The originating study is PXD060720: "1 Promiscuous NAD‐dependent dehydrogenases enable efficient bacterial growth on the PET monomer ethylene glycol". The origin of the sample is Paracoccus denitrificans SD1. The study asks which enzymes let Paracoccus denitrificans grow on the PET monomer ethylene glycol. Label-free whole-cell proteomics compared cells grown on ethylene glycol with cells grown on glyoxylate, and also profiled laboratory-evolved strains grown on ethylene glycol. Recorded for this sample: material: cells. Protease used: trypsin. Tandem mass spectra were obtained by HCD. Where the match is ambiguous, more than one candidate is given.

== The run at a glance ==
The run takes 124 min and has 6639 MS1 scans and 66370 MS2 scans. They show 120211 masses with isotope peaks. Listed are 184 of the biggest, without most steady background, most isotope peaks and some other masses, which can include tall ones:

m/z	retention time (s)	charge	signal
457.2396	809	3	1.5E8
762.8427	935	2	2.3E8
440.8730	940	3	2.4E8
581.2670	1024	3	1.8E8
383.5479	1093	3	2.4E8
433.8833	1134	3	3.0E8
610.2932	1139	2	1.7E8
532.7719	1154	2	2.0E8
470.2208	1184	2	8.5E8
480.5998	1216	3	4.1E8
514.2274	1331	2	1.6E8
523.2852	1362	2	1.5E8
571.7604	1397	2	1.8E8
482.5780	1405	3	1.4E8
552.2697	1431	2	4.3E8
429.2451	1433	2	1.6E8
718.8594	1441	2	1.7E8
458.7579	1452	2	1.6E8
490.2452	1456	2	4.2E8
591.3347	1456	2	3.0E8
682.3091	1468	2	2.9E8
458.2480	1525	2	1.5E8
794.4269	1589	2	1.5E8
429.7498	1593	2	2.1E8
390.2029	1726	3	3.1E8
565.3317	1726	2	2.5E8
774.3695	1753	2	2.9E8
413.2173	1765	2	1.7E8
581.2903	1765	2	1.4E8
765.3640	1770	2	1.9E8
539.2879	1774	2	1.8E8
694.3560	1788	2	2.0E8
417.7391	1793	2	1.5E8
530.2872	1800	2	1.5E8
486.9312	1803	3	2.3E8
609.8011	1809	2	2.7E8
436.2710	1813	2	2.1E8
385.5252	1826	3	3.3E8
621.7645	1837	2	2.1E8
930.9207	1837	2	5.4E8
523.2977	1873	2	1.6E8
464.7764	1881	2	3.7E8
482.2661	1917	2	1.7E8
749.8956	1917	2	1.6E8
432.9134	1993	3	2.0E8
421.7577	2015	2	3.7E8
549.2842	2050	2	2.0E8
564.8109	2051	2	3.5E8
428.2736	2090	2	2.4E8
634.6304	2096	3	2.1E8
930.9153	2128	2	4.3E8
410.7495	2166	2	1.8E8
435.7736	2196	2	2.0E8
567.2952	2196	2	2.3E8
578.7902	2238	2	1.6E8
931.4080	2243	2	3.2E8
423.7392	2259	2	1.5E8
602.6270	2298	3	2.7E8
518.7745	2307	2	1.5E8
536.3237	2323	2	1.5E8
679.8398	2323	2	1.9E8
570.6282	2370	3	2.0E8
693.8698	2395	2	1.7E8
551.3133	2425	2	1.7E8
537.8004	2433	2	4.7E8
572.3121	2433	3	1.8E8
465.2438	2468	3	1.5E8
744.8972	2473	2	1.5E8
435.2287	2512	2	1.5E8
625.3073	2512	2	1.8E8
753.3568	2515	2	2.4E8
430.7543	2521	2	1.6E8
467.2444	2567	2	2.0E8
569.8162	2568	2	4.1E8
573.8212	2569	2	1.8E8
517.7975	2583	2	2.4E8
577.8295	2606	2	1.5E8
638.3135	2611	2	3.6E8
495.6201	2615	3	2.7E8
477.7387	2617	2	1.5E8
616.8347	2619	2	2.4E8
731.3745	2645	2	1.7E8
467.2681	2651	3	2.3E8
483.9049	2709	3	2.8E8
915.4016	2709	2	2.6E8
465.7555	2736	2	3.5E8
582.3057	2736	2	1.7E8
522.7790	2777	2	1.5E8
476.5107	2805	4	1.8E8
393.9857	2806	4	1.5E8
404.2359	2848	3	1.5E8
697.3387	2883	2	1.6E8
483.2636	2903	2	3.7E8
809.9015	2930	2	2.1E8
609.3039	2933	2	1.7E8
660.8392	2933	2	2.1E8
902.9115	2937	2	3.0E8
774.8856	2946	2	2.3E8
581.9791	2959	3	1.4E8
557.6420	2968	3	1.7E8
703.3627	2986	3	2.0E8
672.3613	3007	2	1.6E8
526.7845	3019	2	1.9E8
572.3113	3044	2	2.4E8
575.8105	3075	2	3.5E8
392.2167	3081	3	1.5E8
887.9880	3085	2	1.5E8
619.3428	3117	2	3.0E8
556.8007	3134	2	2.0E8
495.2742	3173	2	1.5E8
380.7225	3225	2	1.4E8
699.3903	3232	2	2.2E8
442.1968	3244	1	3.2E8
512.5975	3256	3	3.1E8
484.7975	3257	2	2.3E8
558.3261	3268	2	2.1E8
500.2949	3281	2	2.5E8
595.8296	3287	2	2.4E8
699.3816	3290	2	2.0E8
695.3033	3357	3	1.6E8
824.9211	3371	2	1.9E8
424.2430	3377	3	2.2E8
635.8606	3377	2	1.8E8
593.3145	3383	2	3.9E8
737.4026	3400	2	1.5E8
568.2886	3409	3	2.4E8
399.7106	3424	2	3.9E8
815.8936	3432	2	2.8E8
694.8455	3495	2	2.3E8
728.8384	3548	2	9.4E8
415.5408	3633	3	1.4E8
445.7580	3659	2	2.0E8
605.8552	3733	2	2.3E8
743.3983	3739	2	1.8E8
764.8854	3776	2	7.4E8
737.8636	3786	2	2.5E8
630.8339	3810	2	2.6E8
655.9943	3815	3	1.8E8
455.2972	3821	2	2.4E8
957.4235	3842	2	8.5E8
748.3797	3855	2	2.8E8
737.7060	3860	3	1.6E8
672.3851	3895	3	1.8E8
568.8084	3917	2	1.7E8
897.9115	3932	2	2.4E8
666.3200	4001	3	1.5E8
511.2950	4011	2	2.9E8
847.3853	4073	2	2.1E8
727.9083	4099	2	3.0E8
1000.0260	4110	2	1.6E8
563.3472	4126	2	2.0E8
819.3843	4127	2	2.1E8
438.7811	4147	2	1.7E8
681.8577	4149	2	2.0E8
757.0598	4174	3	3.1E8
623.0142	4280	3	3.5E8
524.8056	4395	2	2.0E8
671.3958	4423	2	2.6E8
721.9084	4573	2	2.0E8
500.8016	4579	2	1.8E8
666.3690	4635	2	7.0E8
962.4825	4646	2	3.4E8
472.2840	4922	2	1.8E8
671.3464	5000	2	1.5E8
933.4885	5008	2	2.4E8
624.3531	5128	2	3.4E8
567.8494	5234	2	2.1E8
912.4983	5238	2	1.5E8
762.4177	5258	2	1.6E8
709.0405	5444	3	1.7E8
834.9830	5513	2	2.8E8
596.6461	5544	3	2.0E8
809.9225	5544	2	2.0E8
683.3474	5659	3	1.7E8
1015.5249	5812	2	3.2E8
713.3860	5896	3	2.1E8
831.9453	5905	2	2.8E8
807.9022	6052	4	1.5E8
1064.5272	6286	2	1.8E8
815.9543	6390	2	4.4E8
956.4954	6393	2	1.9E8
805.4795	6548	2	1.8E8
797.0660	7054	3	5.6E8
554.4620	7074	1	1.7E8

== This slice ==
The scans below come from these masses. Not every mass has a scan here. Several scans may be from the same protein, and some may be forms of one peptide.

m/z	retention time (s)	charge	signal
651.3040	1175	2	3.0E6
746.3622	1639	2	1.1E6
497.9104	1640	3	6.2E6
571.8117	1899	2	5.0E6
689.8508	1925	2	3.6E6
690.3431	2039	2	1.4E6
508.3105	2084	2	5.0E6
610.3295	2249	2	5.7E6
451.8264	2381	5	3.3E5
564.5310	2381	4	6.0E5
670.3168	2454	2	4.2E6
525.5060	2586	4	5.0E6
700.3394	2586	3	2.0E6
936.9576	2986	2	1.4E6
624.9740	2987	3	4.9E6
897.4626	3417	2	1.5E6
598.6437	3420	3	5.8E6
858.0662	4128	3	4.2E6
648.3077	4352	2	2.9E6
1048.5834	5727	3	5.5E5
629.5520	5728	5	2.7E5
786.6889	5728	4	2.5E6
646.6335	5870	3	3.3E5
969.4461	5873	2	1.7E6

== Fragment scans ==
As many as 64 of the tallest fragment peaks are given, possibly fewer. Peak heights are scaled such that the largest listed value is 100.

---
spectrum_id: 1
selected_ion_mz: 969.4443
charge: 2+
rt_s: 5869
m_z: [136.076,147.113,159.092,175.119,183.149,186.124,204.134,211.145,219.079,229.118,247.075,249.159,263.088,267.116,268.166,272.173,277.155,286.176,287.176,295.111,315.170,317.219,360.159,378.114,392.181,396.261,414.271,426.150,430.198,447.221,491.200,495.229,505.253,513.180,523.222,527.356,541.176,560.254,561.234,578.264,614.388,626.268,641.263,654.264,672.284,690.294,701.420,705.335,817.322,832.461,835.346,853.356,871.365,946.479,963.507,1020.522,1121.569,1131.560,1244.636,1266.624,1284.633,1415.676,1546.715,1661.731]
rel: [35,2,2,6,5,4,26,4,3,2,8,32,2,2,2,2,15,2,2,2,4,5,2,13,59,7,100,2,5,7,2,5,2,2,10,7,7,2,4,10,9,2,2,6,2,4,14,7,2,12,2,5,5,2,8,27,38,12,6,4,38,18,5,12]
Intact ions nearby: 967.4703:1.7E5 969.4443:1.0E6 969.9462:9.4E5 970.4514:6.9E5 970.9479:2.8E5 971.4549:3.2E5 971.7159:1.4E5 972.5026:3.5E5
Assignment: YLDMMYTGMMSSLPIGK
Assignment confidence: very high, 99%
Protein: Sarcosine oxidase, alpha subunit family (Pden_0515, A1AZD3)
Interpreted peaks: 136.076: imm Y | 147.113: y1 | 183.149: internal-LP-CO | 186.124: y2-H2O | 204.134: y2 | 211.145: internal-LP | 219.079: internal-MS | 229.118: internal-LD | 247.075: internal-DM | 249.159: a2 | 263.088: internal-MM | 267.116: internal-MY-CO | 268.166: internal-PIG | 277.155: b2 | 295.111: internal-MY | 317.219: y3 | 360.159: internal-LDM | 378.114: internal-DMM | 392.181: b3 | 396.261: y4-H2O | 414.271: y4 | 426.150: internal-MMY | 491.200: internal-LDMM | 495.229: a4 | 523.222: b4 | 527.356: y5 | 541.176: internal-DMMY | 614.388: y6 | 626.268: a5 | 654.264: b5 | 701.420: y7 | 817.322: b6 | 832.461: y8 | 946.479: y9-NH3 | 963.507: y9 | 1020.522: y10 | 1121.569: y11 | 1266.624: y12-H2O | 1284.633: y12 | 1415.676: y13 | 1546.715: y14 | 1661.731: y15

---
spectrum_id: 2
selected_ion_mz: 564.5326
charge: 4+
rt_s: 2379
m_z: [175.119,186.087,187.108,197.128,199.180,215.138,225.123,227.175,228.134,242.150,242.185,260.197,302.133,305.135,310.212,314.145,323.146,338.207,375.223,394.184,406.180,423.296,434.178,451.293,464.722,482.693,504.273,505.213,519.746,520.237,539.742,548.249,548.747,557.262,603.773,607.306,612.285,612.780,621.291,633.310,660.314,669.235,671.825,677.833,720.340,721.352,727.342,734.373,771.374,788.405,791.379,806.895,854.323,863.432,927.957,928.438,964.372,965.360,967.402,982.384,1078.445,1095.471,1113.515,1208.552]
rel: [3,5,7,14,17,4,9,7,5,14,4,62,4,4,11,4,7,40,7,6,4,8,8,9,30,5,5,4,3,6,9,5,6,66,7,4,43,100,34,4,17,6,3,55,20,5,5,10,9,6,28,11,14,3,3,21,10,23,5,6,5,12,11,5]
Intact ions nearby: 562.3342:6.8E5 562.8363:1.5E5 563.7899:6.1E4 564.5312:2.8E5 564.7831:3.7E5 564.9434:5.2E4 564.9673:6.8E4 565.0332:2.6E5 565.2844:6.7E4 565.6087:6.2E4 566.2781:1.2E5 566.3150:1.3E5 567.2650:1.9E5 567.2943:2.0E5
Assignment: VSDVELAAQEGYHSVEHTKR
Assignment confidence: high, 90%
Protein: Sarcosine oxidase, alpha subunit family (Pden_0515, A1AZD3)
Interpreted peaks: 175.119: y1 | 187.108: b2 | 302.133: b3 | 607.306: y10²⁺ | 671.825: y11²⁺ | 727.342: y12-NH3²⁺ | 771.374: y13²⁺ | 806.895: y14²⁺ | 863.432: y15²⁺ | 927.957: y16²⁺

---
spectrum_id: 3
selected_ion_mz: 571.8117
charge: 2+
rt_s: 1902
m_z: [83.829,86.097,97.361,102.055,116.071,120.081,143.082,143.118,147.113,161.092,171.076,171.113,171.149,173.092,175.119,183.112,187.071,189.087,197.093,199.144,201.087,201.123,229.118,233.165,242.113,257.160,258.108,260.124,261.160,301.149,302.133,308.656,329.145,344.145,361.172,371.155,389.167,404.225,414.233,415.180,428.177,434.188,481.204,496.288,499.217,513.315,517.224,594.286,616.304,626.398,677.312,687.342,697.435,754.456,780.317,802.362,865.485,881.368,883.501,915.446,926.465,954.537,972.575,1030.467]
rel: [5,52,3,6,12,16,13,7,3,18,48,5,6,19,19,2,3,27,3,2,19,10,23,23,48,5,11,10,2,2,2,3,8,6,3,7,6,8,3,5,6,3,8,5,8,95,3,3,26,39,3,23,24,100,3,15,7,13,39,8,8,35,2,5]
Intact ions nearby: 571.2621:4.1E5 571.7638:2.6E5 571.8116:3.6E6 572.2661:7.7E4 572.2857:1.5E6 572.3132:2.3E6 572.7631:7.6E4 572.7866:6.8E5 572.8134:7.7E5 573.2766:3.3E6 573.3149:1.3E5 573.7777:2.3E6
Assignment: STAEGALPAAVR
Assignment confidence: very high, 99%
Protein: Sarcosine oxidase, alpha subunit family (Pden_0515, A1AZD3)
Interpreted peaks: 86.097: imm L/I | 102.055: imm E | 143.082: internal-AA | 143.118: internal-AV-CO | 161.092: a2 | 171.076: b2-H2O | 171.113: internal-AV | 173.092: internal-TA | 175.119: y1 | 187.071: internal-EG | 189.087: b2 | 201.087: internal-AE | 242.113: b3-H2O | 257.160: y2-NH3 | 258.108: internal-AEG | 260.124: b3 | 302.133: internal-TAE | 329.145: internal-AEGA | 361.172: a4 | 371.155: b4-H2O | 389.167: b4 | 428.177: b5-H2O | 496.288: y5-NH3 | 499.217: b6-H2O | 513.315: y5 | 517.224: b6 | 626.398: y6 | 697.435: y7 | 754.456: y8 | 865.485: y9-H2O | 883.501: y9 | 954.537: y10

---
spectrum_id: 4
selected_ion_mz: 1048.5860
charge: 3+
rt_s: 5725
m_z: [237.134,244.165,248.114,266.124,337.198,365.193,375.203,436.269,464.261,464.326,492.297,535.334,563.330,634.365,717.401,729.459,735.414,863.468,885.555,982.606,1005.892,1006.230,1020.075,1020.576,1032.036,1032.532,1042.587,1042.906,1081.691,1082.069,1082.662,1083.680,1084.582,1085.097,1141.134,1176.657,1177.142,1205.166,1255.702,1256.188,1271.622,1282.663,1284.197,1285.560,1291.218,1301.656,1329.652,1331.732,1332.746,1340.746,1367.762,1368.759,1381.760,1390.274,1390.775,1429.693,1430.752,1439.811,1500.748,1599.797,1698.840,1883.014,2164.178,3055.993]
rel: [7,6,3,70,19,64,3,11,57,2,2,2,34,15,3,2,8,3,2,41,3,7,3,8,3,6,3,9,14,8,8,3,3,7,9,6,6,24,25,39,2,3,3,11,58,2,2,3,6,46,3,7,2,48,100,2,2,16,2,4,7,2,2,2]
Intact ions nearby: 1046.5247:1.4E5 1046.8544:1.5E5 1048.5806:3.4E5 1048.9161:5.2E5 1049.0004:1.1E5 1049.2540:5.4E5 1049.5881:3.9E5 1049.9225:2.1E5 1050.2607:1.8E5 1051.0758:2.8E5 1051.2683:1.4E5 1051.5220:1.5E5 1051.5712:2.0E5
Assignment: AGHVVVATGALERPLSFAGNDVPGVILASAVR
Assignment confidence: very high, 99%
Protein: Sarcosine oxidase, alpha subunit family (Pden_0515, A1AZD3)
Interpreted peaks: 237.134: internal-HV | 248.114: b3-H2O | 266.124: b3 | 337.198: a4 | 365.193: b4 | 436.269: a5 | 464.261: b5 | 535.334: a6 | 563.330: b6 | 634.365: b7 | 717.401: b8-H2O | 729.459: y7 | 735.414: b8 | 863.468: b10 | 885.555: y9 | 982.606: y10 | 1005.892: y30³⁺ | 1006.230: y30³⁺ isotope | 1020.075: y20²⁺ | 1032.036: b21²⁺ | 1032.532: b21²⁺ isotope | 1042.587: prec-H2O³⁺ | 1042.906: prec-NH3³⁺ | 1084.582: y21²⁺ | 1141.134: y22²⁺ | 1176.657: y23²⁺ | 1205.166: y24²⁺ | 1255.702: y25²⁺ | 1291.218: y26²⁺ | 1331.732: y27-H2O²⁺ | 1340.746: y27²⁺ | 1367.762: y14 | 1381.760: y28-NH3²⁺ | 1390.274: y28²⁺ | 1390.775: y28²⁺ isotope | 1439.811: y29²⁺ | 1883.014: y19

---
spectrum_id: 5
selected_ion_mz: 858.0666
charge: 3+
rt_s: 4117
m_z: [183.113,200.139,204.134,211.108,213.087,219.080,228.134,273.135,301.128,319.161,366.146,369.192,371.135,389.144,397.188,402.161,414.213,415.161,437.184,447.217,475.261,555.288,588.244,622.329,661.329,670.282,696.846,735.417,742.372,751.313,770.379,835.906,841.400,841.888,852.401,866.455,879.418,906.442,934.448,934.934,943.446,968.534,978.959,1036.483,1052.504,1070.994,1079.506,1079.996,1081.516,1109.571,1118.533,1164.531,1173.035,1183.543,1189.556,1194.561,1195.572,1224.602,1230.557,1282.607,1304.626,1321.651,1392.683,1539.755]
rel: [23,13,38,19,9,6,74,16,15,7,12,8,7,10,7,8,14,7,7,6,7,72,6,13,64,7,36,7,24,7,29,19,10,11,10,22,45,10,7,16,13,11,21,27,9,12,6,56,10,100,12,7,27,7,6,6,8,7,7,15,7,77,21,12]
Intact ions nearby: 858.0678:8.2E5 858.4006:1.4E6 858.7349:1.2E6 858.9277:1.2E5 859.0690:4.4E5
Assignment: LNWSDAQSMFAPDPNRPPTGADGK
Assignment confidence: very high, 99%
Protein: Sarcosine oxidase, alpha subunit family (Pden_0515, A1AZD3)
Interpreted peaks: 200.139: a2 | 204.134: y2 | 211.108: b2-NH3 | 213.087: internal-PD | 219.080: internal-SM | 228.134: b2 | 273.135: internal-NW-CO | 301.128: internal-NW | 319.161: y3 | 366.146: internal-SMF | 371.135: internal-WSD-H2O | 389.144: internal-WSD | 397.188: b3-NH3 | 402.161: internal-SDAQ | 414.213: b3 | 437.184: internal-SMFA | 447.217: y5 | 555.288: y11²⁺ | 661.329: y13²⁺ | 670.282: b6-NH3 | 696.846: y14²⁺ | 742.372: y8 | 770.379: y15²⁺ | 835.906: y16²⁺ | 879.418: y17²⁺ | 934.448: y18-H2O²⁺ | 934.934: y18-NH3²⁺ | 943.446: y18²⁺ | 978.959: y19²⁺ | 1036.483: y20²⁺ | 1070.994: y21-H2O²⁺ | 1079.996: y21²⁺ | 1109.571: y11 | 1164.531: y22-NH3²⁺ | 1173.035: y22²⁺ | 1224.602: y12 | 1304.626: y13-NH3 | 1321.651: y13 | 1392.683: y14 | 1539.755: y15
Looks chimeric with: MATESDDVMLFTAAGR, charge 2, m/z 857.89; its peaks: 475.261: y5 | 622.329: y6 | 735.417: y7 | 866.455: y8 | 1195.572: y11 | 1282.607: y12

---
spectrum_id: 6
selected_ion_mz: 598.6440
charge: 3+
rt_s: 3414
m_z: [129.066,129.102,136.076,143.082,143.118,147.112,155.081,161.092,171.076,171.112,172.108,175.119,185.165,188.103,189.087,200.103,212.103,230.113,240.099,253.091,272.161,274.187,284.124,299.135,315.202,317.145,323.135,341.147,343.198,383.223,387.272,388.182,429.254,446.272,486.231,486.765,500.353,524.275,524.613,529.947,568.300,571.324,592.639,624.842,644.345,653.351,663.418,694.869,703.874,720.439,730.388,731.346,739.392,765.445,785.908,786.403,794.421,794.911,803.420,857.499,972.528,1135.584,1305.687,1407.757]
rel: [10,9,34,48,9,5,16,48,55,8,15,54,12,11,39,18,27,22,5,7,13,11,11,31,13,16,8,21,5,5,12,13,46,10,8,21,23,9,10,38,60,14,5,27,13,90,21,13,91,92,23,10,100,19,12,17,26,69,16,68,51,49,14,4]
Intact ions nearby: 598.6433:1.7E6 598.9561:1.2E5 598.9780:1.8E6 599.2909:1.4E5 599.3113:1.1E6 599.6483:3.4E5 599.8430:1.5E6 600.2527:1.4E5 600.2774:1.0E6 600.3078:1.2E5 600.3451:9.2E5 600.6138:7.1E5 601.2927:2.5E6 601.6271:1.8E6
Assignment: STQATGLYDHGYLLVR
Assignment confidence: very high, 99%
Protein: Sarcosine oxidase, alpha subunit family (Pden_0515, A1AZD3)
Interpreted peaks: 136.076: imm Y | 143.118: internal-GL-CO | 161.092: a2 | 171.076: b2-H2O | 171.112: internal-GL | 172.108: internal-QA-CO | 175.119: y1 | 189.087: b2 | 200.103: internal-QA | 212.103: internal-TQ-H2O | 230.113: internal-TQ | 253.091: internal-DH | 272.161: internal-TGL | 274.187: y2 | 299.135: b3-H2O | 317.145: b3 | 343.198: internal-ATGL | 387.272: y3 | 388.182: b4 | 429.254: y7²⁺ | 486.765: y8²⁺ | 500.353: y4 | 568.300: y9²⁺ | 592.639: prec-H2O³⁺ | 624.842: y10²⁺ | 644.345: y11-H2O²⁺ | 653.351: y11²⁺ | 663.418: y5 | 694.869: y12-H2O²⁺ | 703.874: y12²⁺ | 720.439: y6 | 730.388: y13-H2O²⁺ | 739.392: y13²⁺ | 794.421: y14-H2O²⁺ | 794.911: y14-NH3²⁺ | 803.420: y14²⁺ | 857.499: y7 | 972.528: y8 | 1135.584: y9 | 1305.687: y11

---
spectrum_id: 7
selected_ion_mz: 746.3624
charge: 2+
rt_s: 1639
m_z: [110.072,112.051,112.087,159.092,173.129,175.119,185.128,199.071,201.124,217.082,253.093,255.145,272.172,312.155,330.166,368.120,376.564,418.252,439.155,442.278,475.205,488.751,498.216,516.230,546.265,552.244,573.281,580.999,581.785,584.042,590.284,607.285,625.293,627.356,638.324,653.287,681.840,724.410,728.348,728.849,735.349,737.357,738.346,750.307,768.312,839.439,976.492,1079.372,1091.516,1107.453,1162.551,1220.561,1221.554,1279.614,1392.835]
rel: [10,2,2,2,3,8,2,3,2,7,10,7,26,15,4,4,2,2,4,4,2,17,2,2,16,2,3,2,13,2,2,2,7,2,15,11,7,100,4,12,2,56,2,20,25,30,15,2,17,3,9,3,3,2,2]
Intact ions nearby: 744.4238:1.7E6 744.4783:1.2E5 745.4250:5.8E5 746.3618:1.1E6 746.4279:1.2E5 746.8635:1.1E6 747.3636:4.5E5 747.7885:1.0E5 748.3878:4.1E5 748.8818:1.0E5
Assignment: ESLADHDPNAGIPR
Assignment confidence: very high, 99%
Protein: Sarcosine oxidase, alpha subunit family (Pden_0515, A1AZD3)
Interpreted peaks: 110.072: imm H | 112.087: imm R-NH3 | 173.129: internal-SL-CO | 175.119: y1 | 185.128: internal-LA | 199.071: b2-H2O | 201.124: internal-SL | 217.082: b2 | 253.093: internal-DH | 255.145: y2-NH3 | 272.172: y2 | 312.155: b3-H2O | 330.166: b3 | 368.120: internal-DHD | 439.155: internal-ADHD | 442.278: y4 | 488.751: y9²⁺ | 498.216: b5-H2O | 516.230: b5 | 546.265: y10²⁺ | 581.785: y11²⁺ | 625.293: a6 | 627.356: y6 | 638.324: y12²⁺ | 653.287: b6 | 681.840: y13²⁺ | 724.410: y7 | 737.357: prec-H2O²⁺ | 750.307: b7-H2O | 768.312: b7 | 839.439: y8 | 976.492: y9 | 1091.516: y10 | 1162.551: y11 | 1220.561: b12 | 1221.554: b12 isotope

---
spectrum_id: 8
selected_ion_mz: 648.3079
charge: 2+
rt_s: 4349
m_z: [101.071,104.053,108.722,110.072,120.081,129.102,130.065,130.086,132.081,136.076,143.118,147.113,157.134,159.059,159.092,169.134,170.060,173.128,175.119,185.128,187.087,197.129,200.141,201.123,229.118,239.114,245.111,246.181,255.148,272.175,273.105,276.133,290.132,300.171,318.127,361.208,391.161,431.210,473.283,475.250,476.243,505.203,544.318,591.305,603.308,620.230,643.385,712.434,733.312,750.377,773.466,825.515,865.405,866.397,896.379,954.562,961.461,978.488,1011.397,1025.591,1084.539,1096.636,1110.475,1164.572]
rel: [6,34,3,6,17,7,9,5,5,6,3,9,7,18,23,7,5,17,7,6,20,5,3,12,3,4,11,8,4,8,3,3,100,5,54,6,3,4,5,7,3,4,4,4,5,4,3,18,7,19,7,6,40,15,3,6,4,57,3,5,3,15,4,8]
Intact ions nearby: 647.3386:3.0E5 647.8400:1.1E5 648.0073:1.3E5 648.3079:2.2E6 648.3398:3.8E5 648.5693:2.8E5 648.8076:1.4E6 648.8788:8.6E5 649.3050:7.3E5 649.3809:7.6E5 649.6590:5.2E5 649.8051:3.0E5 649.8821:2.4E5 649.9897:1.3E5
Assignment: MWLDFQNDVK
Assignment confidence: very high, 99%
Protein: Sarcosine oxidase, alpha subunit family (Pden_0515, A1AZD3)
Interpreted peaks: 101.071: imm Q | 104.053: imm M | 120.081: imm F | 129.102: y1-H2O | 130.086: y1-NH3 | 147.113: y1 | 159.092: imm W | 201.123: internal-LD-CO | 229.118: internal-LD | 246.181: y2 | 272.175: internal-WL-CO | 276.133: internal-FQ | 290.132: a2 | 300.171: internal-WL | 318.127: b2 | 361.208: y3 | 391.161: internal-DFQ | 431.210: b3 | 475.250: y4 | 505.203: internal-DFQN | 603.308: y5 | 750.377: y6 | 865.405: y7 | 961.461: y8-NH3 | 978.488: y8 | 1164.572: y9

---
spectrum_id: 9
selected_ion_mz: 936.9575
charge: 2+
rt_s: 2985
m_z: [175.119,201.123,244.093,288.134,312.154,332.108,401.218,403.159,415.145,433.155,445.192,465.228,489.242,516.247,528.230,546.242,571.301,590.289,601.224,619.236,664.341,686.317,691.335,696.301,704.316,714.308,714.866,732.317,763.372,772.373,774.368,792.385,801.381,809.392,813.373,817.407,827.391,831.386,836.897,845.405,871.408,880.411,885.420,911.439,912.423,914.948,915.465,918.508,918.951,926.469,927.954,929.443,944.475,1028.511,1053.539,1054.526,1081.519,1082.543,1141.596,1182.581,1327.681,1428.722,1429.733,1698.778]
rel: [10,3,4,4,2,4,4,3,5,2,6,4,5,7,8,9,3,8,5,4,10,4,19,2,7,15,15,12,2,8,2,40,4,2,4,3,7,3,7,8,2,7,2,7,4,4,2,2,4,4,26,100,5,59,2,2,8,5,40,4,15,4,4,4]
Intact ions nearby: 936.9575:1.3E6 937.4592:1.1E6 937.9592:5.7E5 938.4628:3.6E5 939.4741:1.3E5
Assignment: LSEDTWLVHTTTGGAER
Assignment confidence: very high, 99%
Protein: Sarcosine oxidase, alpha subunit family (Pden_0515, A1AZD3)
Interpreted peaks: 175.119: y1 | 201.123: b2 | 288.134: internal-TW | 312.154: b3-H2O | 332.108: internal-SED | 401.218: internal-TWL | 403.159: internal-DTW | 433.155: internal-SEDT | 445.192: b4 | 465.228: y9²⁺ | 489.242: y5 | 516.247: internal-DTWL | 528.230: b5-H2O | 546.242: b5 | 571.301: y11²⁺ | 590.289: y6 | 664.341: y12²⁺ | 691.335: y7 | 714.308: b6-H2O | 714.866: y13²⁺ | 732.317: b6 | 763.372: y14-H2O²⁺ | 772.373: y14²⁺ | 774.368: y8-H2O | 792.385: y8 | 817.407: a7 | 827.391: b7-H2O | 836.897: y15²⁺ | 845.405: b7 | 871.408: y16-H2O²⁺ | 880.411: y16²⁺ | 911.439: y9-H2O | 912.423: y9-NH3 | 926.469: b8-H2O | 927.954: prec-H2O²⁺ | 929.443: y9 | 944.475: b8 | 1028.511: y10 | 1053.539: a9 | 1081.519: b9 | 1141.596: y11 | 1182.581: b10 | 1327.681: y12 | 1428.722: y13 | 1429.733: y13 isotope | 1698.778: b16

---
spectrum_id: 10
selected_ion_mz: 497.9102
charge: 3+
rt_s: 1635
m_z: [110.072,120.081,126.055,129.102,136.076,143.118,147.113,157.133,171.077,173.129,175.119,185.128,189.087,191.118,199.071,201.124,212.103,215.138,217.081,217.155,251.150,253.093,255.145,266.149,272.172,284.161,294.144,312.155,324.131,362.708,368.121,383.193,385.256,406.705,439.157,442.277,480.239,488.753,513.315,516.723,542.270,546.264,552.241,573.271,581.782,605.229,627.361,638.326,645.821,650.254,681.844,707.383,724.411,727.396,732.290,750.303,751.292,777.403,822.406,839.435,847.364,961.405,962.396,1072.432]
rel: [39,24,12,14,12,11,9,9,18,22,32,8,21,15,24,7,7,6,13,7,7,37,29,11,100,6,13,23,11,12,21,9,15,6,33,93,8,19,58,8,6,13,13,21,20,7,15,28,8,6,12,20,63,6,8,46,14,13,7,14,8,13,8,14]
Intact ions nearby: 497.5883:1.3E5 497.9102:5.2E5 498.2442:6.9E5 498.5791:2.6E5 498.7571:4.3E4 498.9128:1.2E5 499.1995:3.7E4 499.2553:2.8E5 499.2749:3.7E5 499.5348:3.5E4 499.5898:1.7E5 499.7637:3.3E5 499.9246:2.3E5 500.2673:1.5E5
Same neutral mass as scan 7, in a different charge state and at about the same time. Shared peaks include scan 7's y6, y7, y8, y9²⁺, y10²⁺, y11²⁺, y12²⁺ and y13²⁺.
Assignment: ESLADHDPNAGIPR
Assignment confidence: very high, 99%
Protein: Sarcosine oxidase, alpha subunit family (Pden_0515, A1AZD3)
Interpreted peaks: 110.072: imm H | 157.133: internal-LA-CO | 173.129: internal-SL-CO | 175.119: y1 | 185.128: internal-LA | 189.087: a2 | 199.071: b2-H2O | 201.124: internal-SL | 212.103: internal-PN | 217.081: b2 | 253.093: internal-DH | 255.145: y2-NH3 | 272.172: y2 | 312.155: b3-H2O | 324.131: internal-ADH | 362.708: y7²⁺ | 368.121: internal-DHD | 383.193: b4-H2O | 385.256: y3 | 439.157: internal-ADHD | 442.277: y4 | 480.239: y9-NH3²⁺ | 488.753: y9²⁺ | 513.315: y5 | 516.723: b10-H2O²⁺ | 546.264: y10²⁺ | 573.271: y11-NH3²⁺ | 581.782: y11²⁺ | 627.361: y6 | 638.326: y12²⁺ | 681.844: y13²⁺ | 707.383: y7-NH3 | 724.411: y7 | 750.303: b7-H2O | 822.406: y8-NH3 | 839.435: y8 | 847.364: b8-H2O | 961.405: b9-H2O | 962.396: b9-NH3

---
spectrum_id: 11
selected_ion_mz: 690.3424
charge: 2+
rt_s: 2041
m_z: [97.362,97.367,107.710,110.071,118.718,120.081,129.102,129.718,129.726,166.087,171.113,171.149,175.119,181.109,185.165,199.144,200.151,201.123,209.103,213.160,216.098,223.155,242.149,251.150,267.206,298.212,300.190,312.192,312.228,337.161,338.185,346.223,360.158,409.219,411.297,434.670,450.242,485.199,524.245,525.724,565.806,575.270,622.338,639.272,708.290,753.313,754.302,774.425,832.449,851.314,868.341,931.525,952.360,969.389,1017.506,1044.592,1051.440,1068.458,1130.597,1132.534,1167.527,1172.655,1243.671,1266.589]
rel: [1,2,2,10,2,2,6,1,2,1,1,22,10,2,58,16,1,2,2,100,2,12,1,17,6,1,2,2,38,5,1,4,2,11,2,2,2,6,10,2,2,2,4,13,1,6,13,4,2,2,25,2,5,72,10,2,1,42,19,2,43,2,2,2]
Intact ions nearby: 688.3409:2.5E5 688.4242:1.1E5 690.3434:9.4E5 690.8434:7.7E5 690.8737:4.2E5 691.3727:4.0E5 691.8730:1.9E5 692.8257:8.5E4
Assignment: IVVVTNN(+0.98)DDAYR
Assignment confidence: high, 90%
Could also be: IVVVTN(+0.98)NDDAYR [very low, 5%]
The peaks do not settle the modification site.
Protein: Sarcosine oxidase, alpha subunit family (Pden_0515, A1AZD3)
Interpreted peaks (first sequence): 171.149: internal-VV-CO | 175.119: y1 | 185.165: a2 | 199.144: internal-VV | 201.123: internal-VT | 213.160: b2 | 216.098: internal-TN | 298.212: internal-VVV | 300.190: internal-VVT | 312.228: b3 | 338.185: y2 | 409.219: y3 | 411.297: b4 | 434.670: y7²⁺ | 485.199: y8²⁺ | 524.245: y4 | 525.724: y9-H2O²⁺ | 639.272: y5 | 754.302: y6 | 851.314: y7-NH3 | 868.341: y7 | 952.360: y8-NH3 | 969.389: y8 | 1051.440: y9-NH3 | 1068.458: y9 | 1167.527: y10 | 1266.589: y11

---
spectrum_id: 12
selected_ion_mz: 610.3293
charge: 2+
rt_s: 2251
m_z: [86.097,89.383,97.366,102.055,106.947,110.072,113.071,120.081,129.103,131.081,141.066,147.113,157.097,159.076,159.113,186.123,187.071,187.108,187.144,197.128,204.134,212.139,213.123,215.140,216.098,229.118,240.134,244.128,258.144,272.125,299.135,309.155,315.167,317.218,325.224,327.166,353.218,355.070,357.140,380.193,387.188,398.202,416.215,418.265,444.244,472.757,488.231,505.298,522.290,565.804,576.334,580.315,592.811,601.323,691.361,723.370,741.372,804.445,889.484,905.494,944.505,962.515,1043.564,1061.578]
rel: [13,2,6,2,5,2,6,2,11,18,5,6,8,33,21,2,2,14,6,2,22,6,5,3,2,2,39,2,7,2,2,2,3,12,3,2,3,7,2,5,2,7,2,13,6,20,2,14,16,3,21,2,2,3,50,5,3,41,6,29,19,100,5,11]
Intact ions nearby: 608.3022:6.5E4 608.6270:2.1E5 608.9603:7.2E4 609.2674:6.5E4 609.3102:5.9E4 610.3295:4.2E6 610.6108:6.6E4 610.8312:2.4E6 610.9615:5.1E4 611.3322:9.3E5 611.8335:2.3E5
Assignment: ASVGTLDASTLGK
Assignment confidence: very high, 99%
Protein: Sarcosine oxidase, alpha subunit family (Pden_0515, A1AZD3)
Interpreted peaks: 86.097: imm L/I | 129.103: y1-H2O | 131.081: a2 | 141.066: b2-H2O | 147.113: y1 | 157.097: internal-VG | 159.076: b2 | 186.123: y2-H2O | 187.071: internal-DA | 187.108: y2-NH3 | 187.144: internal-TL-CO | 197.128: internal-TL-H2O | 204.134: y2 | 215.140: internal-TL | 229.118: internal-LD | 240.134: b3-H2O | 244.128: internal-SVG | 258.144: b3 | 315.167: b4 | 317.218: y3 | 387.188: internal-GTLD | 398.202: b5-H2O | 416.215: b5 | 418.265: y4 | 444.244: y9-H2O²⁺ | 472.757: y10-H2O²⁺ | 505.298: y5 | 522.290: y11-H2O²⁺ | 565.804: y12-H2O²⁺ | 576.334: y6 | 601.323: prec-H2O²⁺ | 691.361: y7 | 804.445: y8 | 905.494: y9 | 944.505: y10-H2O | 962.515: y10 | 1043.564: y11-H2O | 1061.578: y11

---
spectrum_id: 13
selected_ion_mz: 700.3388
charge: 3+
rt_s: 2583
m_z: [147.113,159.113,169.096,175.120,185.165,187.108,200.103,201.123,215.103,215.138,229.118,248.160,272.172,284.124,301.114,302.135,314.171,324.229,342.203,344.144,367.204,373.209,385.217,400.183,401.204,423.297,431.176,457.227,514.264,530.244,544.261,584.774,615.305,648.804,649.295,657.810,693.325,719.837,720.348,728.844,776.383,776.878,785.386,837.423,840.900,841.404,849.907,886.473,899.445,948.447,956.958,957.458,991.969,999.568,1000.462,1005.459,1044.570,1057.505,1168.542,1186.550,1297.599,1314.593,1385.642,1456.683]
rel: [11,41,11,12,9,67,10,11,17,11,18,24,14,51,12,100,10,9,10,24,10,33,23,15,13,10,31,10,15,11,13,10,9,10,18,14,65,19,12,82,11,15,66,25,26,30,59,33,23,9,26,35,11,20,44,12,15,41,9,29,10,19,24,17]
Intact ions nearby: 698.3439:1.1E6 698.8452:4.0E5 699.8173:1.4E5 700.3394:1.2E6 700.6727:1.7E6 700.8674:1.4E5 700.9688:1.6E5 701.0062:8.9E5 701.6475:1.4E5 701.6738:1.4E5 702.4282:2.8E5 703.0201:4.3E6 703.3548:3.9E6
Against scan 2, the neutral mass is about 156.11 Da lighter. The peaks in common include scan 2's b2 and b3. Moved by the same mass, divided by the ion's charge: that scan's y13²⁺ to 693.325 (y12²⁺ here), y14²⁺ to 728.844 (y13²⁺ here), y15²⁺ to 785.386 (y14²⁺ here), y16²⁺ to 849.907 (y15²⁺ here).
Assignment: VSDVELAAQEGYHSVEHTK
Assignment confidence: very high, 99%
Protein: Sarcosine oxidase, alpha subunit family (Pden_0515, A1AZD3)
Interpreted peaks: 147.113: y1 | 159.113: a2 | 169.096: b2-H2O | 187.108: b2 | 200.103: internal-AQ | 201.123: internal-VE-CO | 215.103: internal-DV | 229.118: internal-VE | 248.160: y2 | 284.124: b3-H2O | 302.135: b3 | 314.171: internal-ELA | 342.203: internal-VEL | 344.144: internal-DVE | 373.209: a4 | 385.217: y3 | 400.183: internal-AAQE | 401.204: b4 | 431.176: internal-SDVE | 457.227: internal-DVEL | 514.264: y4 | 530.244: b5 | 584.774: y10-H2O²⁺ | 648.804: y11-H2O²⁺ | 649.295: y11-NH3²⁺ | 657.810: y11²⁺ | 693.325: y12²⁺ | 719.837: y13-H2O²⁺ | 728.844: y13²⁺ | 776.383: y14-H2O²⁺ | 776.878: y14-NH3²⁺ | 785.386: y14²⁺ | 837.423: y7 | 840.900: y15-H2O²⁺ | 841.404: y15-H2O²⁺ isotope | 849.907: y15²⁺ | 899.445: y16²⁺ | 948.447: y17-NH3²⁺ | 956.958: y17²⁺ | 957.458: y17²⁺ isotope | 1000.462: y18²⁺ | 1057.505: y9 | 1168.542: y10-H2O | 1186.550: y10 | 1385.642: y12 | 1456.683: y13

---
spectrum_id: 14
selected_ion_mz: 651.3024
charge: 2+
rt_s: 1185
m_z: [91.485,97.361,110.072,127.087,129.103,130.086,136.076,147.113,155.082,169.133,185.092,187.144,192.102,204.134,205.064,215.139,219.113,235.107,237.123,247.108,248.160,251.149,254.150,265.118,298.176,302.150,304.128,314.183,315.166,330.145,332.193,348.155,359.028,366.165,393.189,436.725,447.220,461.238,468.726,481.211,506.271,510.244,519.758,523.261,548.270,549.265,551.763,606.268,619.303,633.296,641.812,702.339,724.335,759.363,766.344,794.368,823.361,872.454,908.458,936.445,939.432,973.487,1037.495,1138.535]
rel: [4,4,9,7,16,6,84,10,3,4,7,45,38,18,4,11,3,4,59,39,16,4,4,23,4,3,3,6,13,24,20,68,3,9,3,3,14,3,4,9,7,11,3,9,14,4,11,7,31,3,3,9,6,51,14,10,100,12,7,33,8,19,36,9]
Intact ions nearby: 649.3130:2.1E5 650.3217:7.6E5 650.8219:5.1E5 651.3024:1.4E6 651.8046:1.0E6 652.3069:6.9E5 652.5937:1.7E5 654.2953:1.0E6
Assignment: YTTLGM(+15.99)ATDQGK
Assignment confidence: very high, 99%
Protein: Sarcosine oxidase, alpha subunit family (Pden_0515, A1AZD3)
Interpreted peaks: 129.103: y1-H2O | 130.086: y1-NH3 | 136.076: imm Y | 147.113: y1 | 187.144: internal-TL-CO | 204.134: y2 | 205.064: internal-GM(+15.99) | 215.139: internal-TL | 237.123: a2 | 247.108: b2-H2O | 265.118: b2 | 314.183: y3-H2O | 315.166: y3-NH3 | 332.193: y3 | 348.155: b3-H2O | 366.165: b3 | 436.725: y9-CH4SO²⁺ | 447.220: y4 | 461.238: b4-H2O | 468.726: y9²⁺ | 510.244: y10-H2O²⁺ | 548.270: y5 | 619.303: y6 | 702.339: y7-CH4SO | 759.363: y8-CH4SO | 766.344: y7 | 823.361: y8 | 936.445: y9 | 1037.495: y10 | 1138.535: y11

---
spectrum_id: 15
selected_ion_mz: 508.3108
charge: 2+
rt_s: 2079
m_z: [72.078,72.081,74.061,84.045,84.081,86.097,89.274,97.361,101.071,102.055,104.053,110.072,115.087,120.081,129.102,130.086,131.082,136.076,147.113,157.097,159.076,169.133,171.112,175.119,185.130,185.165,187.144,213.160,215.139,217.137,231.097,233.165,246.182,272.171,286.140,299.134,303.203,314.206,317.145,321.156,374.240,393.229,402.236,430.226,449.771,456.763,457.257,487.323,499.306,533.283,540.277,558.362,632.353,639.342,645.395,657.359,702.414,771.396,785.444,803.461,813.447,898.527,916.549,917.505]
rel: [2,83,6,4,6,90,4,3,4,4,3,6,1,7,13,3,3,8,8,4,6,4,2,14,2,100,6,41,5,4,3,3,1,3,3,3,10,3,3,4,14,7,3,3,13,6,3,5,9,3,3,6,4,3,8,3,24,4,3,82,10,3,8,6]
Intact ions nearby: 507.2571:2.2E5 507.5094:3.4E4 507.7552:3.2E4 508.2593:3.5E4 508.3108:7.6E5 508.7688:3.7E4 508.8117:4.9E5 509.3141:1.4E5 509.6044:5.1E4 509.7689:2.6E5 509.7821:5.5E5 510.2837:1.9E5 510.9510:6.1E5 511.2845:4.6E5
Assignment: VLTGSAIAGVK
Assignment confidence: very high, 99%
Protein: Sarcosine oxidase, alpha subunit family (Pden_0515, A1AZD3)
Interpreted peaks: 72.081: imm V | 74.061: imm T | 84.081: imm K-NH3 | 86.097: imm L/I | 129.102: y1-H2O | 130.086: y1-NH3 | 131.082: internal-TG-CO | 147.113: y1 | 157.097: internal-GV | 159.076: internal-TG | 185.130: internal-AI | 185.165: a2 | 187.144: internal-LT-CO | 213.160: b2 | 215.139: internal-LT | 246.182: y2 | 303.203: y3 | 314.206: b3 | 317.145: internal-TGSA | 374.240: y4 | 393.229: y9-H2O²⁺ | 402.236: y9²⁺ | 449.771: y10-H2O²⁺ | 487.323: y5 | 499.306: prec-H2O²⁺ | 558.362: y6 | 645.395: y7 | 702.414: y8 | 785.444: y9-H2O | 803.461: y9 | 898.527: y10-H2O | 916.549: y10

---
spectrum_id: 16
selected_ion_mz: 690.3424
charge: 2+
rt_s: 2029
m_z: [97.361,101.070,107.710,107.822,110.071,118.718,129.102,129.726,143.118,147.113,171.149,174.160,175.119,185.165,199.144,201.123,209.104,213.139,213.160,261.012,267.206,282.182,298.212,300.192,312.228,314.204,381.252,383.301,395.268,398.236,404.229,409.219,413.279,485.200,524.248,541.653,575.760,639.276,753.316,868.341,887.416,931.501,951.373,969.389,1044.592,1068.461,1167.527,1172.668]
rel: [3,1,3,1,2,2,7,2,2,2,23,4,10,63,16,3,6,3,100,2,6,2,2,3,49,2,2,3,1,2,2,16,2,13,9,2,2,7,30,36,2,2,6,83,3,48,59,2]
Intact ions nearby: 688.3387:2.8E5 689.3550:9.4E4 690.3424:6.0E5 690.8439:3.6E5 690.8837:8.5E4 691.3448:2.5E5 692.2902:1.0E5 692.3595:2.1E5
Same precursor as scan 11 and at about the same time. A modification may sit on another residue here, which would move the fragments between the two sites. Shared peaks include scan 11's y3, y4, y5, y7, y8, y8²⁺, y9 and y10.
Assignment: IVVVTN(+0.98)NDDAYR
Assignment confidence: very high, 98%
Protein: Sarcosine oxidase, alpha subunit family (Pden_0515, A1AZD3)
Interpreted peaks: 171.149: internal-VV-CO | 175.119: y1 | 185.165: a2 | 199.144: internal-VV | 201.123: internal-VT | 213.160: b2 | 282.182: internal-VVT-H2O | 298.212: internal-VVV | 300.192: internal-VVT | 312.228: b3 | 409.219: y3 | 485.200: y8²⁺ | 524.248: y4 | 639.276: y5 | 753.316: y6 | 868.341: y7 | 951.373: y8-H2O | 969.389: y8 | 1068.461: y9 | 1167.527: y10

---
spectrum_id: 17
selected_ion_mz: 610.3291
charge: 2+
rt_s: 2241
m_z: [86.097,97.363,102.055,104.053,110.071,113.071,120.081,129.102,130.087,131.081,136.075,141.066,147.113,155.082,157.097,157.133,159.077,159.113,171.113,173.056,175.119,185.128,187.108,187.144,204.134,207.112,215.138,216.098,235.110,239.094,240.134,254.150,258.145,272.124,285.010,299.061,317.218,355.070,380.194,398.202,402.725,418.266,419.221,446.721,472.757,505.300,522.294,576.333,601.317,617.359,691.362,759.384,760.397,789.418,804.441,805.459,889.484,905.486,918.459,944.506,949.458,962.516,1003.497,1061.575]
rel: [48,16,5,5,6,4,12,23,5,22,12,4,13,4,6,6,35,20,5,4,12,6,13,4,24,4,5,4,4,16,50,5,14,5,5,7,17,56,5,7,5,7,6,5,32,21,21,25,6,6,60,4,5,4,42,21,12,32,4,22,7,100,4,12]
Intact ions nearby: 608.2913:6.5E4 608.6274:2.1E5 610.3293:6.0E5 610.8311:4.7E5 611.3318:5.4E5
The same precursor as scan 12 and at about the same time. Recurring here: that scan's y4, y5, y6, y7, y8, y9, y10 and y11.
Assignment: ASVGTLDASTLGK
Assignment confidence: very high, 99%
Protein: Sarcosine oxidase, alpha subunit family (Pden_0515, A1AZD3)
Interpreted peaks: 86.097: imm L/I | 129.102: y1-H2O | 130.087: y1-NH3 | 131.081: a2 | 141.066: b2-H2O | 147.113: y1 | 157.097: internal-VG | 159.077: b2 | 171.113: internal-LG | 187.108: y2-NH3 | 187.144: internal-TL-CO | 204.134: y2 | 215.138: internal-TL | 240.134: b3-H2O | 258.145: b3 | 317.218: y3 | 398.202: b5-H2O | 402.725: y8²⁺ | 418.266: y4 | 472.757: y10-H2O²⁺ | 505.300: y5 | 522.294: y11-H2O²⁺ | 576.333: y6 | 691.362: y7 | 804.441: y8 | 905.486: y9 | 944.506: y10-H2O | 962.516: y10 | 1061.575: y11

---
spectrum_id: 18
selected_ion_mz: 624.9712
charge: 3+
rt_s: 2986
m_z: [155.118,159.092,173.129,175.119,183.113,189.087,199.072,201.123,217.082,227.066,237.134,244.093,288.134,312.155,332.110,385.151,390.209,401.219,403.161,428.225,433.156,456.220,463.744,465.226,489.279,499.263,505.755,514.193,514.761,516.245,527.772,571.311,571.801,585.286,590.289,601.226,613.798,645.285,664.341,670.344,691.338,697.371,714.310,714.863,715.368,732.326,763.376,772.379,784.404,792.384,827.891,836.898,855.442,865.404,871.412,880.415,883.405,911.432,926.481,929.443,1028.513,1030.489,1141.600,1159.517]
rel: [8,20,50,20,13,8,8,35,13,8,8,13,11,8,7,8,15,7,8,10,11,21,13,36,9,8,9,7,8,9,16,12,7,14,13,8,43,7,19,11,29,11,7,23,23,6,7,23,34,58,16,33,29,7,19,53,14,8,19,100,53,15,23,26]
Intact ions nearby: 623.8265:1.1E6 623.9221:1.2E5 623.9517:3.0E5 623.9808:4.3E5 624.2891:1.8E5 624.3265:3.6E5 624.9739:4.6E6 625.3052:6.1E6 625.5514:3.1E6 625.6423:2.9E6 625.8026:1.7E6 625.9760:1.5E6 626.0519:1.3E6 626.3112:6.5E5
The same neutral mass as scan 9, in a different charge state and at about the same time. Recurring here: that scan's y9²⁺, y10, y11, y12²⁺, y13²⁺, y14²⁺, y15²⁺ and y16²⁺.
Assignment: LSEDTWLVHTTTGGAER
Assignment confidence: very high, 99%
Protein: Sarcosine oxidase, alpha subunit family (Pden_0515, A1AZD3)
Interpreted peaks: 159.092: imm W | 173.129: a2 | 175.119: y1 | 183.113: b2-H2O | 189.087: internal-SE-CO | 199.072: internal-SE-H2O | 201.123: b2 | 217.082: internal-SE | 237.134: internal-VH | 288.134: internal-TW | 312.155: b3-H2O | 332.110: internal-SED | 385.151: internal-DTW-H2O | 401.219: internal-TWL | 403.161: internal-DTW | 433.156: internal-SEDT | 456.220: y9-H2O²⁺ | 465.226: y9²⁺ | 505.755: y10-H2O²⁺ | 514.761: y10²⁺ | 516.245: internal-DTWL | 590.289: y6 | 664.341: y12²⁺ | 691.338: y7 | 714.310: b6-H2O | 714.863: y13²⁺ | 715.368: y13²⁺ isotope | 732.326: b6 | 763.376: y14-H2O²⁺ | 772.379: y14²⁺ | 792.384: y8 | 827.891: y15-H2O²⁺ | 836.898: y15²⁺ | 871.412: y16-H2O²⁺ | 880.415: y16²⁺ | 911.432: y9-H2O | 929.443: y9 | 1028.513: y10 | 1141.600: y11

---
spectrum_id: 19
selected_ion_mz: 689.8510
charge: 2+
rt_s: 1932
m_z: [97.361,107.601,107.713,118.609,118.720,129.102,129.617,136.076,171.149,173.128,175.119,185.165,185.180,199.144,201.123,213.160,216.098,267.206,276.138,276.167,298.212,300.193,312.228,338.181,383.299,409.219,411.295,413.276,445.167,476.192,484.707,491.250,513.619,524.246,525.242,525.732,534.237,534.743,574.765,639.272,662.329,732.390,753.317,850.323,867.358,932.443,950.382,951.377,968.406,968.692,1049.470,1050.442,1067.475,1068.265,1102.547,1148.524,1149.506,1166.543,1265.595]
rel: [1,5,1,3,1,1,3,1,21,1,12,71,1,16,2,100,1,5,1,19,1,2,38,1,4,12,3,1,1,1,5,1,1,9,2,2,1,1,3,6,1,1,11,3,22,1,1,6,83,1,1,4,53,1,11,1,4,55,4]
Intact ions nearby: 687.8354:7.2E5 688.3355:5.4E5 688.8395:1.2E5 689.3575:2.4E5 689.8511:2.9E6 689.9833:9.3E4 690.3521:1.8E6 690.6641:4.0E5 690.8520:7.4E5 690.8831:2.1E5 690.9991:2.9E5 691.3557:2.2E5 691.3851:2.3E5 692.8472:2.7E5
Compared with scan 11, the neutral mass is about 0.98 Da lighter. Shared peaks include that scan's b2, b3, b4, y1, y2, y3, y4 and y5. Shifted by that mass, divided by the ion's charge: that scan's y6 to 753.317, y7 to 867.358, y8 to 968.406, y8²⁺ to 484.707, y9 to 1067.475.
Assignment: IVVVTNNDDAYR
Assignment confidence: very high, 99%
Protein: Sarcosine oxidase, alpha subunit family (Pden_0515, A1AZD3)
Interpreted peaks: 136.076: imm Y | 171.149: internal-VV-CO | 173.128: internal-VT-CO | 175.119: y1 | 185.165: a2 | 199.144: internal-VV | 201.123: internal-VT | 213.160: b2 | 216.098: internal-TN | 298.212: internal-VVV | 300.193: internal-VVT | 312.228: b3 | 338.181: y2 | 383.299: a4 | 409.219: y3 | 411.295: b4 | 445.167: internal-TNND | 476.192: y8-NH3²⁺ | 484.707: y8²⁺ | 524.246: y4 | 525.732: y9-NH3²⁺ | 534.237: y9²⁺ | 534.743: y9²⁺ isotope | 574.765: y10-H2O²⁺ | 639.272: y5 | 753.317: y6 | 867.358: y7 | 951.377: y8-NH3 | 968.406: y8 | 1049.470: y9-H2O | 1050.442: y9-NH3 | 1067.475: y9 | 1148.524: y10-H2O | 1149.506: y10-NH3 | 1166.543: y10

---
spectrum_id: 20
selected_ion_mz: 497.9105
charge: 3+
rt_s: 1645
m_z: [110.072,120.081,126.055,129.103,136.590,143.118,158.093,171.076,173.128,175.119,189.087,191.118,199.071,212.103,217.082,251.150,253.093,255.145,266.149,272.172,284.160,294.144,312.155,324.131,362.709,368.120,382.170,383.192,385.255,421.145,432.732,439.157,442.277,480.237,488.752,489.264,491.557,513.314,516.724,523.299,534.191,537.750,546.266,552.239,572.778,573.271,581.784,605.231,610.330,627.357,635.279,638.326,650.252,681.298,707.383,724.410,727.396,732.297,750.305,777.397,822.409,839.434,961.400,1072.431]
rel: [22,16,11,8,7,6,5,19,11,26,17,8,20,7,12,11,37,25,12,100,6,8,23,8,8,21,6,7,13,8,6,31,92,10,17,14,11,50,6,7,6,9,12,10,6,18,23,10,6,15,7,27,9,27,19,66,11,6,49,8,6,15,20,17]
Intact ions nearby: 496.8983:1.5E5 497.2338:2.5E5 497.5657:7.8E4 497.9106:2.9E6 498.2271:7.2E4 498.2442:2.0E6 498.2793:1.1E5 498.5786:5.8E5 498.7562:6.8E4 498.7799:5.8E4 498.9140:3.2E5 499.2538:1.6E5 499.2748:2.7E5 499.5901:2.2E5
Same neutral mass as scan 7, at another charge and at about the same time. The peaks in common include scan 7's y4, y6, y7, y8, y9²⁺, y10²⁺, y11²⁺ and y12²⁺.
Assignment: ESLADHDPNAGIPR
Assignment confidence: very high, 99%
Protein: Sarcosine oxidase, alpha subunit family (Pden_0515, A1AZD3)
Interpreted peaks: 110.072: imm H | 136.590: y2²⁺ | 158.093: y1-NH3 | 175.119: y1 | 189.087: a2 | 199.071: b2-H2O | 212.103: internal-PN | 217.082: b2 | 253.093: internal-DH | 255.145: y2-NH3 | 272.172: y2 | 312.155: b3-H2O | 324.131: internal-ADH | 362.709: y7²⁺ | 368.120: internal-DHD | 383.192: b4-H2O | 385.255: y3 | 439.157: internal-ADHD | 442.277: y4 | 480.237: y9-NH3²⁺ | 488.752: y9²⁺ | 513.314: y5 | 516.724: b10-H2O²⁺ | 537.750: y10-NH3²⁺ | 546.266: y10²⁺ | 572.778: y11-H2O²⁺ | 573.271: y11-NH3²⁺ | 581.784: y11²⁺ | 610.330: y6-NH3 | 627.357: y6 | 635.279: b6-H2O | 638.326: y12²⁺ | 707.383: y7-NH3 | 724.410: y7 | 750.305: b7-H2O | 822.409: y8-NH3 | 839.434: y8 | 961.400: b9-H2O

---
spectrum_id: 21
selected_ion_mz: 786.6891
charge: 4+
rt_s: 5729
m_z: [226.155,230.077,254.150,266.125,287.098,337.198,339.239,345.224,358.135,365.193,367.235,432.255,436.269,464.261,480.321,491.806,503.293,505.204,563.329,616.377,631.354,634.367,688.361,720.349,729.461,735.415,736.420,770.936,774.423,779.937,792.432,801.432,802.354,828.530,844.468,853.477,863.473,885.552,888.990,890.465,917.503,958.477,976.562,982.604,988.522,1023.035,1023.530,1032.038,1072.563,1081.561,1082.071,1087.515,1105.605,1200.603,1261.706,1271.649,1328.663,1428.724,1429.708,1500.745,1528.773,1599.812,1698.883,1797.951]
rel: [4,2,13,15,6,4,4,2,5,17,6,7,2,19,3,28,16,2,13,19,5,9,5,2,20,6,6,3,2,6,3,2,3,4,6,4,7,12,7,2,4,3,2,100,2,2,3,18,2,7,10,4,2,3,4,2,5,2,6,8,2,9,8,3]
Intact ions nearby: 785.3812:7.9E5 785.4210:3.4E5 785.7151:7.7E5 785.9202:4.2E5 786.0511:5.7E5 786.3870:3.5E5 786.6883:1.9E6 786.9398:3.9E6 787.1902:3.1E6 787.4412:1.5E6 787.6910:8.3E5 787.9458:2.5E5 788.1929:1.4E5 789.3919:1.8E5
Same neutral mass as scan 4, at another charge and at about the same time. The peaks in common include scan 4's b6, b7, b8, b10, b21²⁺, y7, y9 and y10.
Assignment: AGHVVVATGALERPLSFAGNDVPGVILASAVR
Assignment confidence: very high, 99%
Protein: Sarcosine oxidase, alpha subunit family (Pden_0515, A1AZD3)
Interpreted peaks: 230.077: internal-ND | 254.150: internal-VPG | 266.125: b3 | 287.098: internal-GND | 337.198: a4 | 345.224: y3 | 358.135: internal-AGND | 365.193: b4 | 367.235: internal-PGVI | 432.255: y4 | 436.269: a5 | 464.261: b5 | 480.321: internal-PGVIL | 491.806: y10²⁺ | 503.293: y5 | 563.329: b6 | 616.377: y6 | 631.354: b13²⁺ | 634.367: b7 | 688.361: b21³⁺ | 729.461: y7 | 735.415: b8 | 736.420: b15²⁺ | 770.936: b16-H2O²⁺ | 774.423: b9-H2O | 779.937: b16²⁺ | 792.432: b9 | 828.530: y8 | 844.468: b17-H2O²⁺ | 853.477: b17²⁺ | 863.473: b10 | 885.552: y9 | 888.990: b18²⁺ | 917.503: b19²⁺ | 976.562: b11 | 982.604: y10 | 1023.035: b21-H2O²⁺ | 1023.530: b21-NH3²⁺ | 1032.038: b21²⁺ | 1072.563: b22-H2O²⁺ | 1081.561: b22²⁺ | 1082.071: b22²⁺ isotope | 1105.605: b12 | 1261.706: b13

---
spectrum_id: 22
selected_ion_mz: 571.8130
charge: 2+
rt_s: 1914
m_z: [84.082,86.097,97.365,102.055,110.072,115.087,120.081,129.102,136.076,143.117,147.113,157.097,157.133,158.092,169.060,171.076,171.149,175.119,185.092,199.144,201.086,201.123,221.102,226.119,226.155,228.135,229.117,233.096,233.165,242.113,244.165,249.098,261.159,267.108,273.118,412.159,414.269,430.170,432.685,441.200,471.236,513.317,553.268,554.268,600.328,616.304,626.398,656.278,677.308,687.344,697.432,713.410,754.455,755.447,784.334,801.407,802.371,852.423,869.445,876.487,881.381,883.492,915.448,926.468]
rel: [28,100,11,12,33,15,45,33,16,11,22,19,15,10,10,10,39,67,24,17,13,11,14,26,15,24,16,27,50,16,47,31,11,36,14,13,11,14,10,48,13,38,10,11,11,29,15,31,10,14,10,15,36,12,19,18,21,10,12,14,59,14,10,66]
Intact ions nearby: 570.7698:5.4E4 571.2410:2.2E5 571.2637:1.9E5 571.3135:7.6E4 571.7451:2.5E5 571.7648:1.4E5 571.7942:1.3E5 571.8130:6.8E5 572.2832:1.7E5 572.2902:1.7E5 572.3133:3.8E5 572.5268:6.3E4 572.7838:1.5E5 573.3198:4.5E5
The same precursor as scan 3 and at about the same time. Shared peaks include scan 3's y1, y5, y6, y7, y8 and y9.
Assignment: STAEGALPAAVR
Assignment confidence: very high, 99%
Protein: Sarcosine oxidase, alpha subunit family (Pden_0515, A1AZD3)
Interpreted peaks: 86.097: imm L/I | 102.055: imm E | 158.092: y1-NH3 | 171.076: b2-H2O | 175.119: y1 | 242.113: b3-H2O | 513.317: y5 | 626.398: y6 | 697.432: y7 | 754.455: y8 | 869.445: b10 | 883.492: y9
Looks chimeric with: LDLDAPDTQR, charge 2, m/z 572.29; its peaks: 229.117: b2 | 616.304: y5 | 687.344: y6 | 802.371: y7 | 915.448: y8

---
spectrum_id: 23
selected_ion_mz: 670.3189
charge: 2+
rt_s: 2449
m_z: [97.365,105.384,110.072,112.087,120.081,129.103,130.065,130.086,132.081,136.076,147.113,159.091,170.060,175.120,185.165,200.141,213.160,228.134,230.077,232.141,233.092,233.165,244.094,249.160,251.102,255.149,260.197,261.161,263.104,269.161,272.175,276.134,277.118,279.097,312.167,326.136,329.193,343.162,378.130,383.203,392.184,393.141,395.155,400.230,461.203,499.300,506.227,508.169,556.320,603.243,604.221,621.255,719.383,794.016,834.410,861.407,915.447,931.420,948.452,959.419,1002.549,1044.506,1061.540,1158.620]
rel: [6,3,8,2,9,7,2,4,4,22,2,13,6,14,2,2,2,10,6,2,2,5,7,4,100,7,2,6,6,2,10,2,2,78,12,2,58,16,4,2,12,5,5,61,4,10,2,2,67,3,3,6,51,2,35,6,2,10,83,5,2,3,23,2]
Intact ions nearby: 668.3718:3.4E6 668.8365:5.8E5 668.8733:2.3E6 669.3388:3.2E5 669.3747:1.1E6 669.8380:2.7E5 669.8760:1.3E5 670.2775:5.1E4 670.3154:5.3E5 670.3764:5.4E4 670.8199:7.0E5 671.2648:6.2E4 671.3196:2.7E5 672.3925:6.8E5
Assignment: DYINDYGVAPGR
Assignment confidence: very high, 99%
Protein: Sarcosine oxidase, alpha subunit family (Pden_0515, A1AZD3)
Interpreted peaks: 112.087: imm R-NH3 | 136.076: imm Y | 175.120: y1 | 200.141: internal-IN-CO | 228.134: internal-IN | 230.077: internal-ND | 232.141: y2 | 251.102: a2 | 279.097: b2 | 312.167: y3-NH3 | 329.193: y3 | 343.162: internal-IND | 383.203: y4-NH3 | 392.184: b3 | 393.141: internal-NDY | 400.230: y4 | 499.300: y5 | 506.227: b4 | 556.320: y6 | 603.243: b5-H2O | 604.221: b5-NH3 | 621.255: b5 | 719.383: y7 | 834.410: y8 | 931.420: y9-NH3 | 948.452: y9 | 1044.506: y10-NH3 | 1061.540: y10

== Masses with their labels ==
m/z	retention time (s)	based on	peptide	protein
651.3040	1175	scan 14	YTTLGM(+15.99)ATDQGK	Sarcosine oxidase, alpha subunit family (A1AZD3)
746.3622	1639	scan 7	ESLADHDPNAGIPR	Sarcosine oxidase, alpha subunit family (A1AZD3)
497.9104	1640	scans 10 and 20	ESLADHDPNAGIPR	Sarcosine oxidase, alpha subunit family (A1AZD3)
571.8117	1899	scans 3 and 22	STAEGALPAAVR	Sarcosine oxidase, alpha subunit family (A1AZD3)
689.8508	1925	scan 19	IVVVTNNDDAYR	Sarcosine oxidase, alpha subunit family (A1AZD3)
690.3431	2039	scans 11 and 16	IVVVTN(+0.98)NDDAYR	Sarcosine oxidase, alpha subunit family (A1AZD3)
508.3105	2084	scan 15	VLTGSAIAGVK	Sarcosine oxidase, alpha subunit family (A1AZD3)
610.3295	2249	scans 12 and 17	ASVGTLDASTLGK	Sarcosine oxidase, alpha subunit family (A1AZD3)
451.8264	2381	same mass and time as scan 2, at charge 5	VSDVELAAQEGYHSVEHTKR	Sarcosine oxidase, alpha subunit family (A1AZD3)
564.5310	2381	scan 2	VSDVELAAQEGYHSVEHTKR	Sarcosine oxidase, alpha subunit family (A1AZD3)
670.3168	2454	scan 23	DYINDYGVAPGR	Sarcosine oxidase, alpha subunit family (A1AZD3)
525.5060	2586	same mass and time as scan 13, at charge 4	VSDVELAAQEGYHSVEHTK	Sarcosine oxidase, alpha subunit family (A1AZD3)
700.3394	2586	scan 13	VSDVELAAQEGYHSVEHTK	Sarcosine oxidase, alpha subunit family (A1AZD3)
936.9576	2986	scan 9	LSEDTWLVHTTTGGAER	Sarcosine oxidase, alpha subunit family (A1AZD3)
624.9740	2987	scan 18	LSEDTWLVHTTTGGAER	Sarcosine oxidase, alpha subunit family (A1AZD3)
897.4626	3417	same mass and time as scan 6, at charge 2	STQATGLYDHGYLLVR	Sarcosine oxidase, alpha subunit family (A1AZD3)
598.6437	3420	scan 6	STQATGLYDHGYLLVR	Sarcosine oxidase, alpha subunit family (A1AZD3)
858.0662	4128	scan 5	LNWSDAQSMFAPDPNRPPTGADGK	Sarcosine oxidase, alpha subunit family (A1AZD3)
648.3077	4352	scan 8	MWLDFQNDVK	Sarcosine oxidase, alpha subunit family (A1AZD3)
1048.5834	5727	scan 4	AGHVVVATGALERPLSFAGNDVPGVILASAVR	Sarcosine oxidase, alpha subunit family (A1AZD3)
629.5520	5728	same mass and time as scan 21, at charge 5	AGHVVVATGALERPLSFAGNDVPGVILASAVR	Sarcosine oxidase, alpha subunit family (A1AZD3)
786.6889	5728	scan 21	AGHVVVATGALERPLSFAGNDVPGVILASAVR	Sarcosine oxidase, alpha subunit family (A1AZD3)
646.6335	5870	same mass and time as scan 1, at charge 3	YLDMMYTGMMSSLPIGK	Sarcosine oxidase, alpha subunit family (A1AZD3)
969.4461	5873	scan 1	YLDMMYTGMMSSLPIGK	Sarcosine oxidase, alpha subunit family (A1AZD3)

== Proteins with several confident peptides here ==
- Scans 1, 2, 3, 4, 5, 6, 7, 8, 9, 10, 11, 12, 13, 14, 15, 16, 17, 18, 19, 20, 21, 22 and 23: 15 peptides of Sarcosine oxidase, alpha subunit family (Pden_0515, A1AZD3). These scans cover residues 240-269, 277-320, 322-333, 353-364, 370-380, 428-451, 496-537, 635-647, 658-674 and 696-712 of its 977 residues.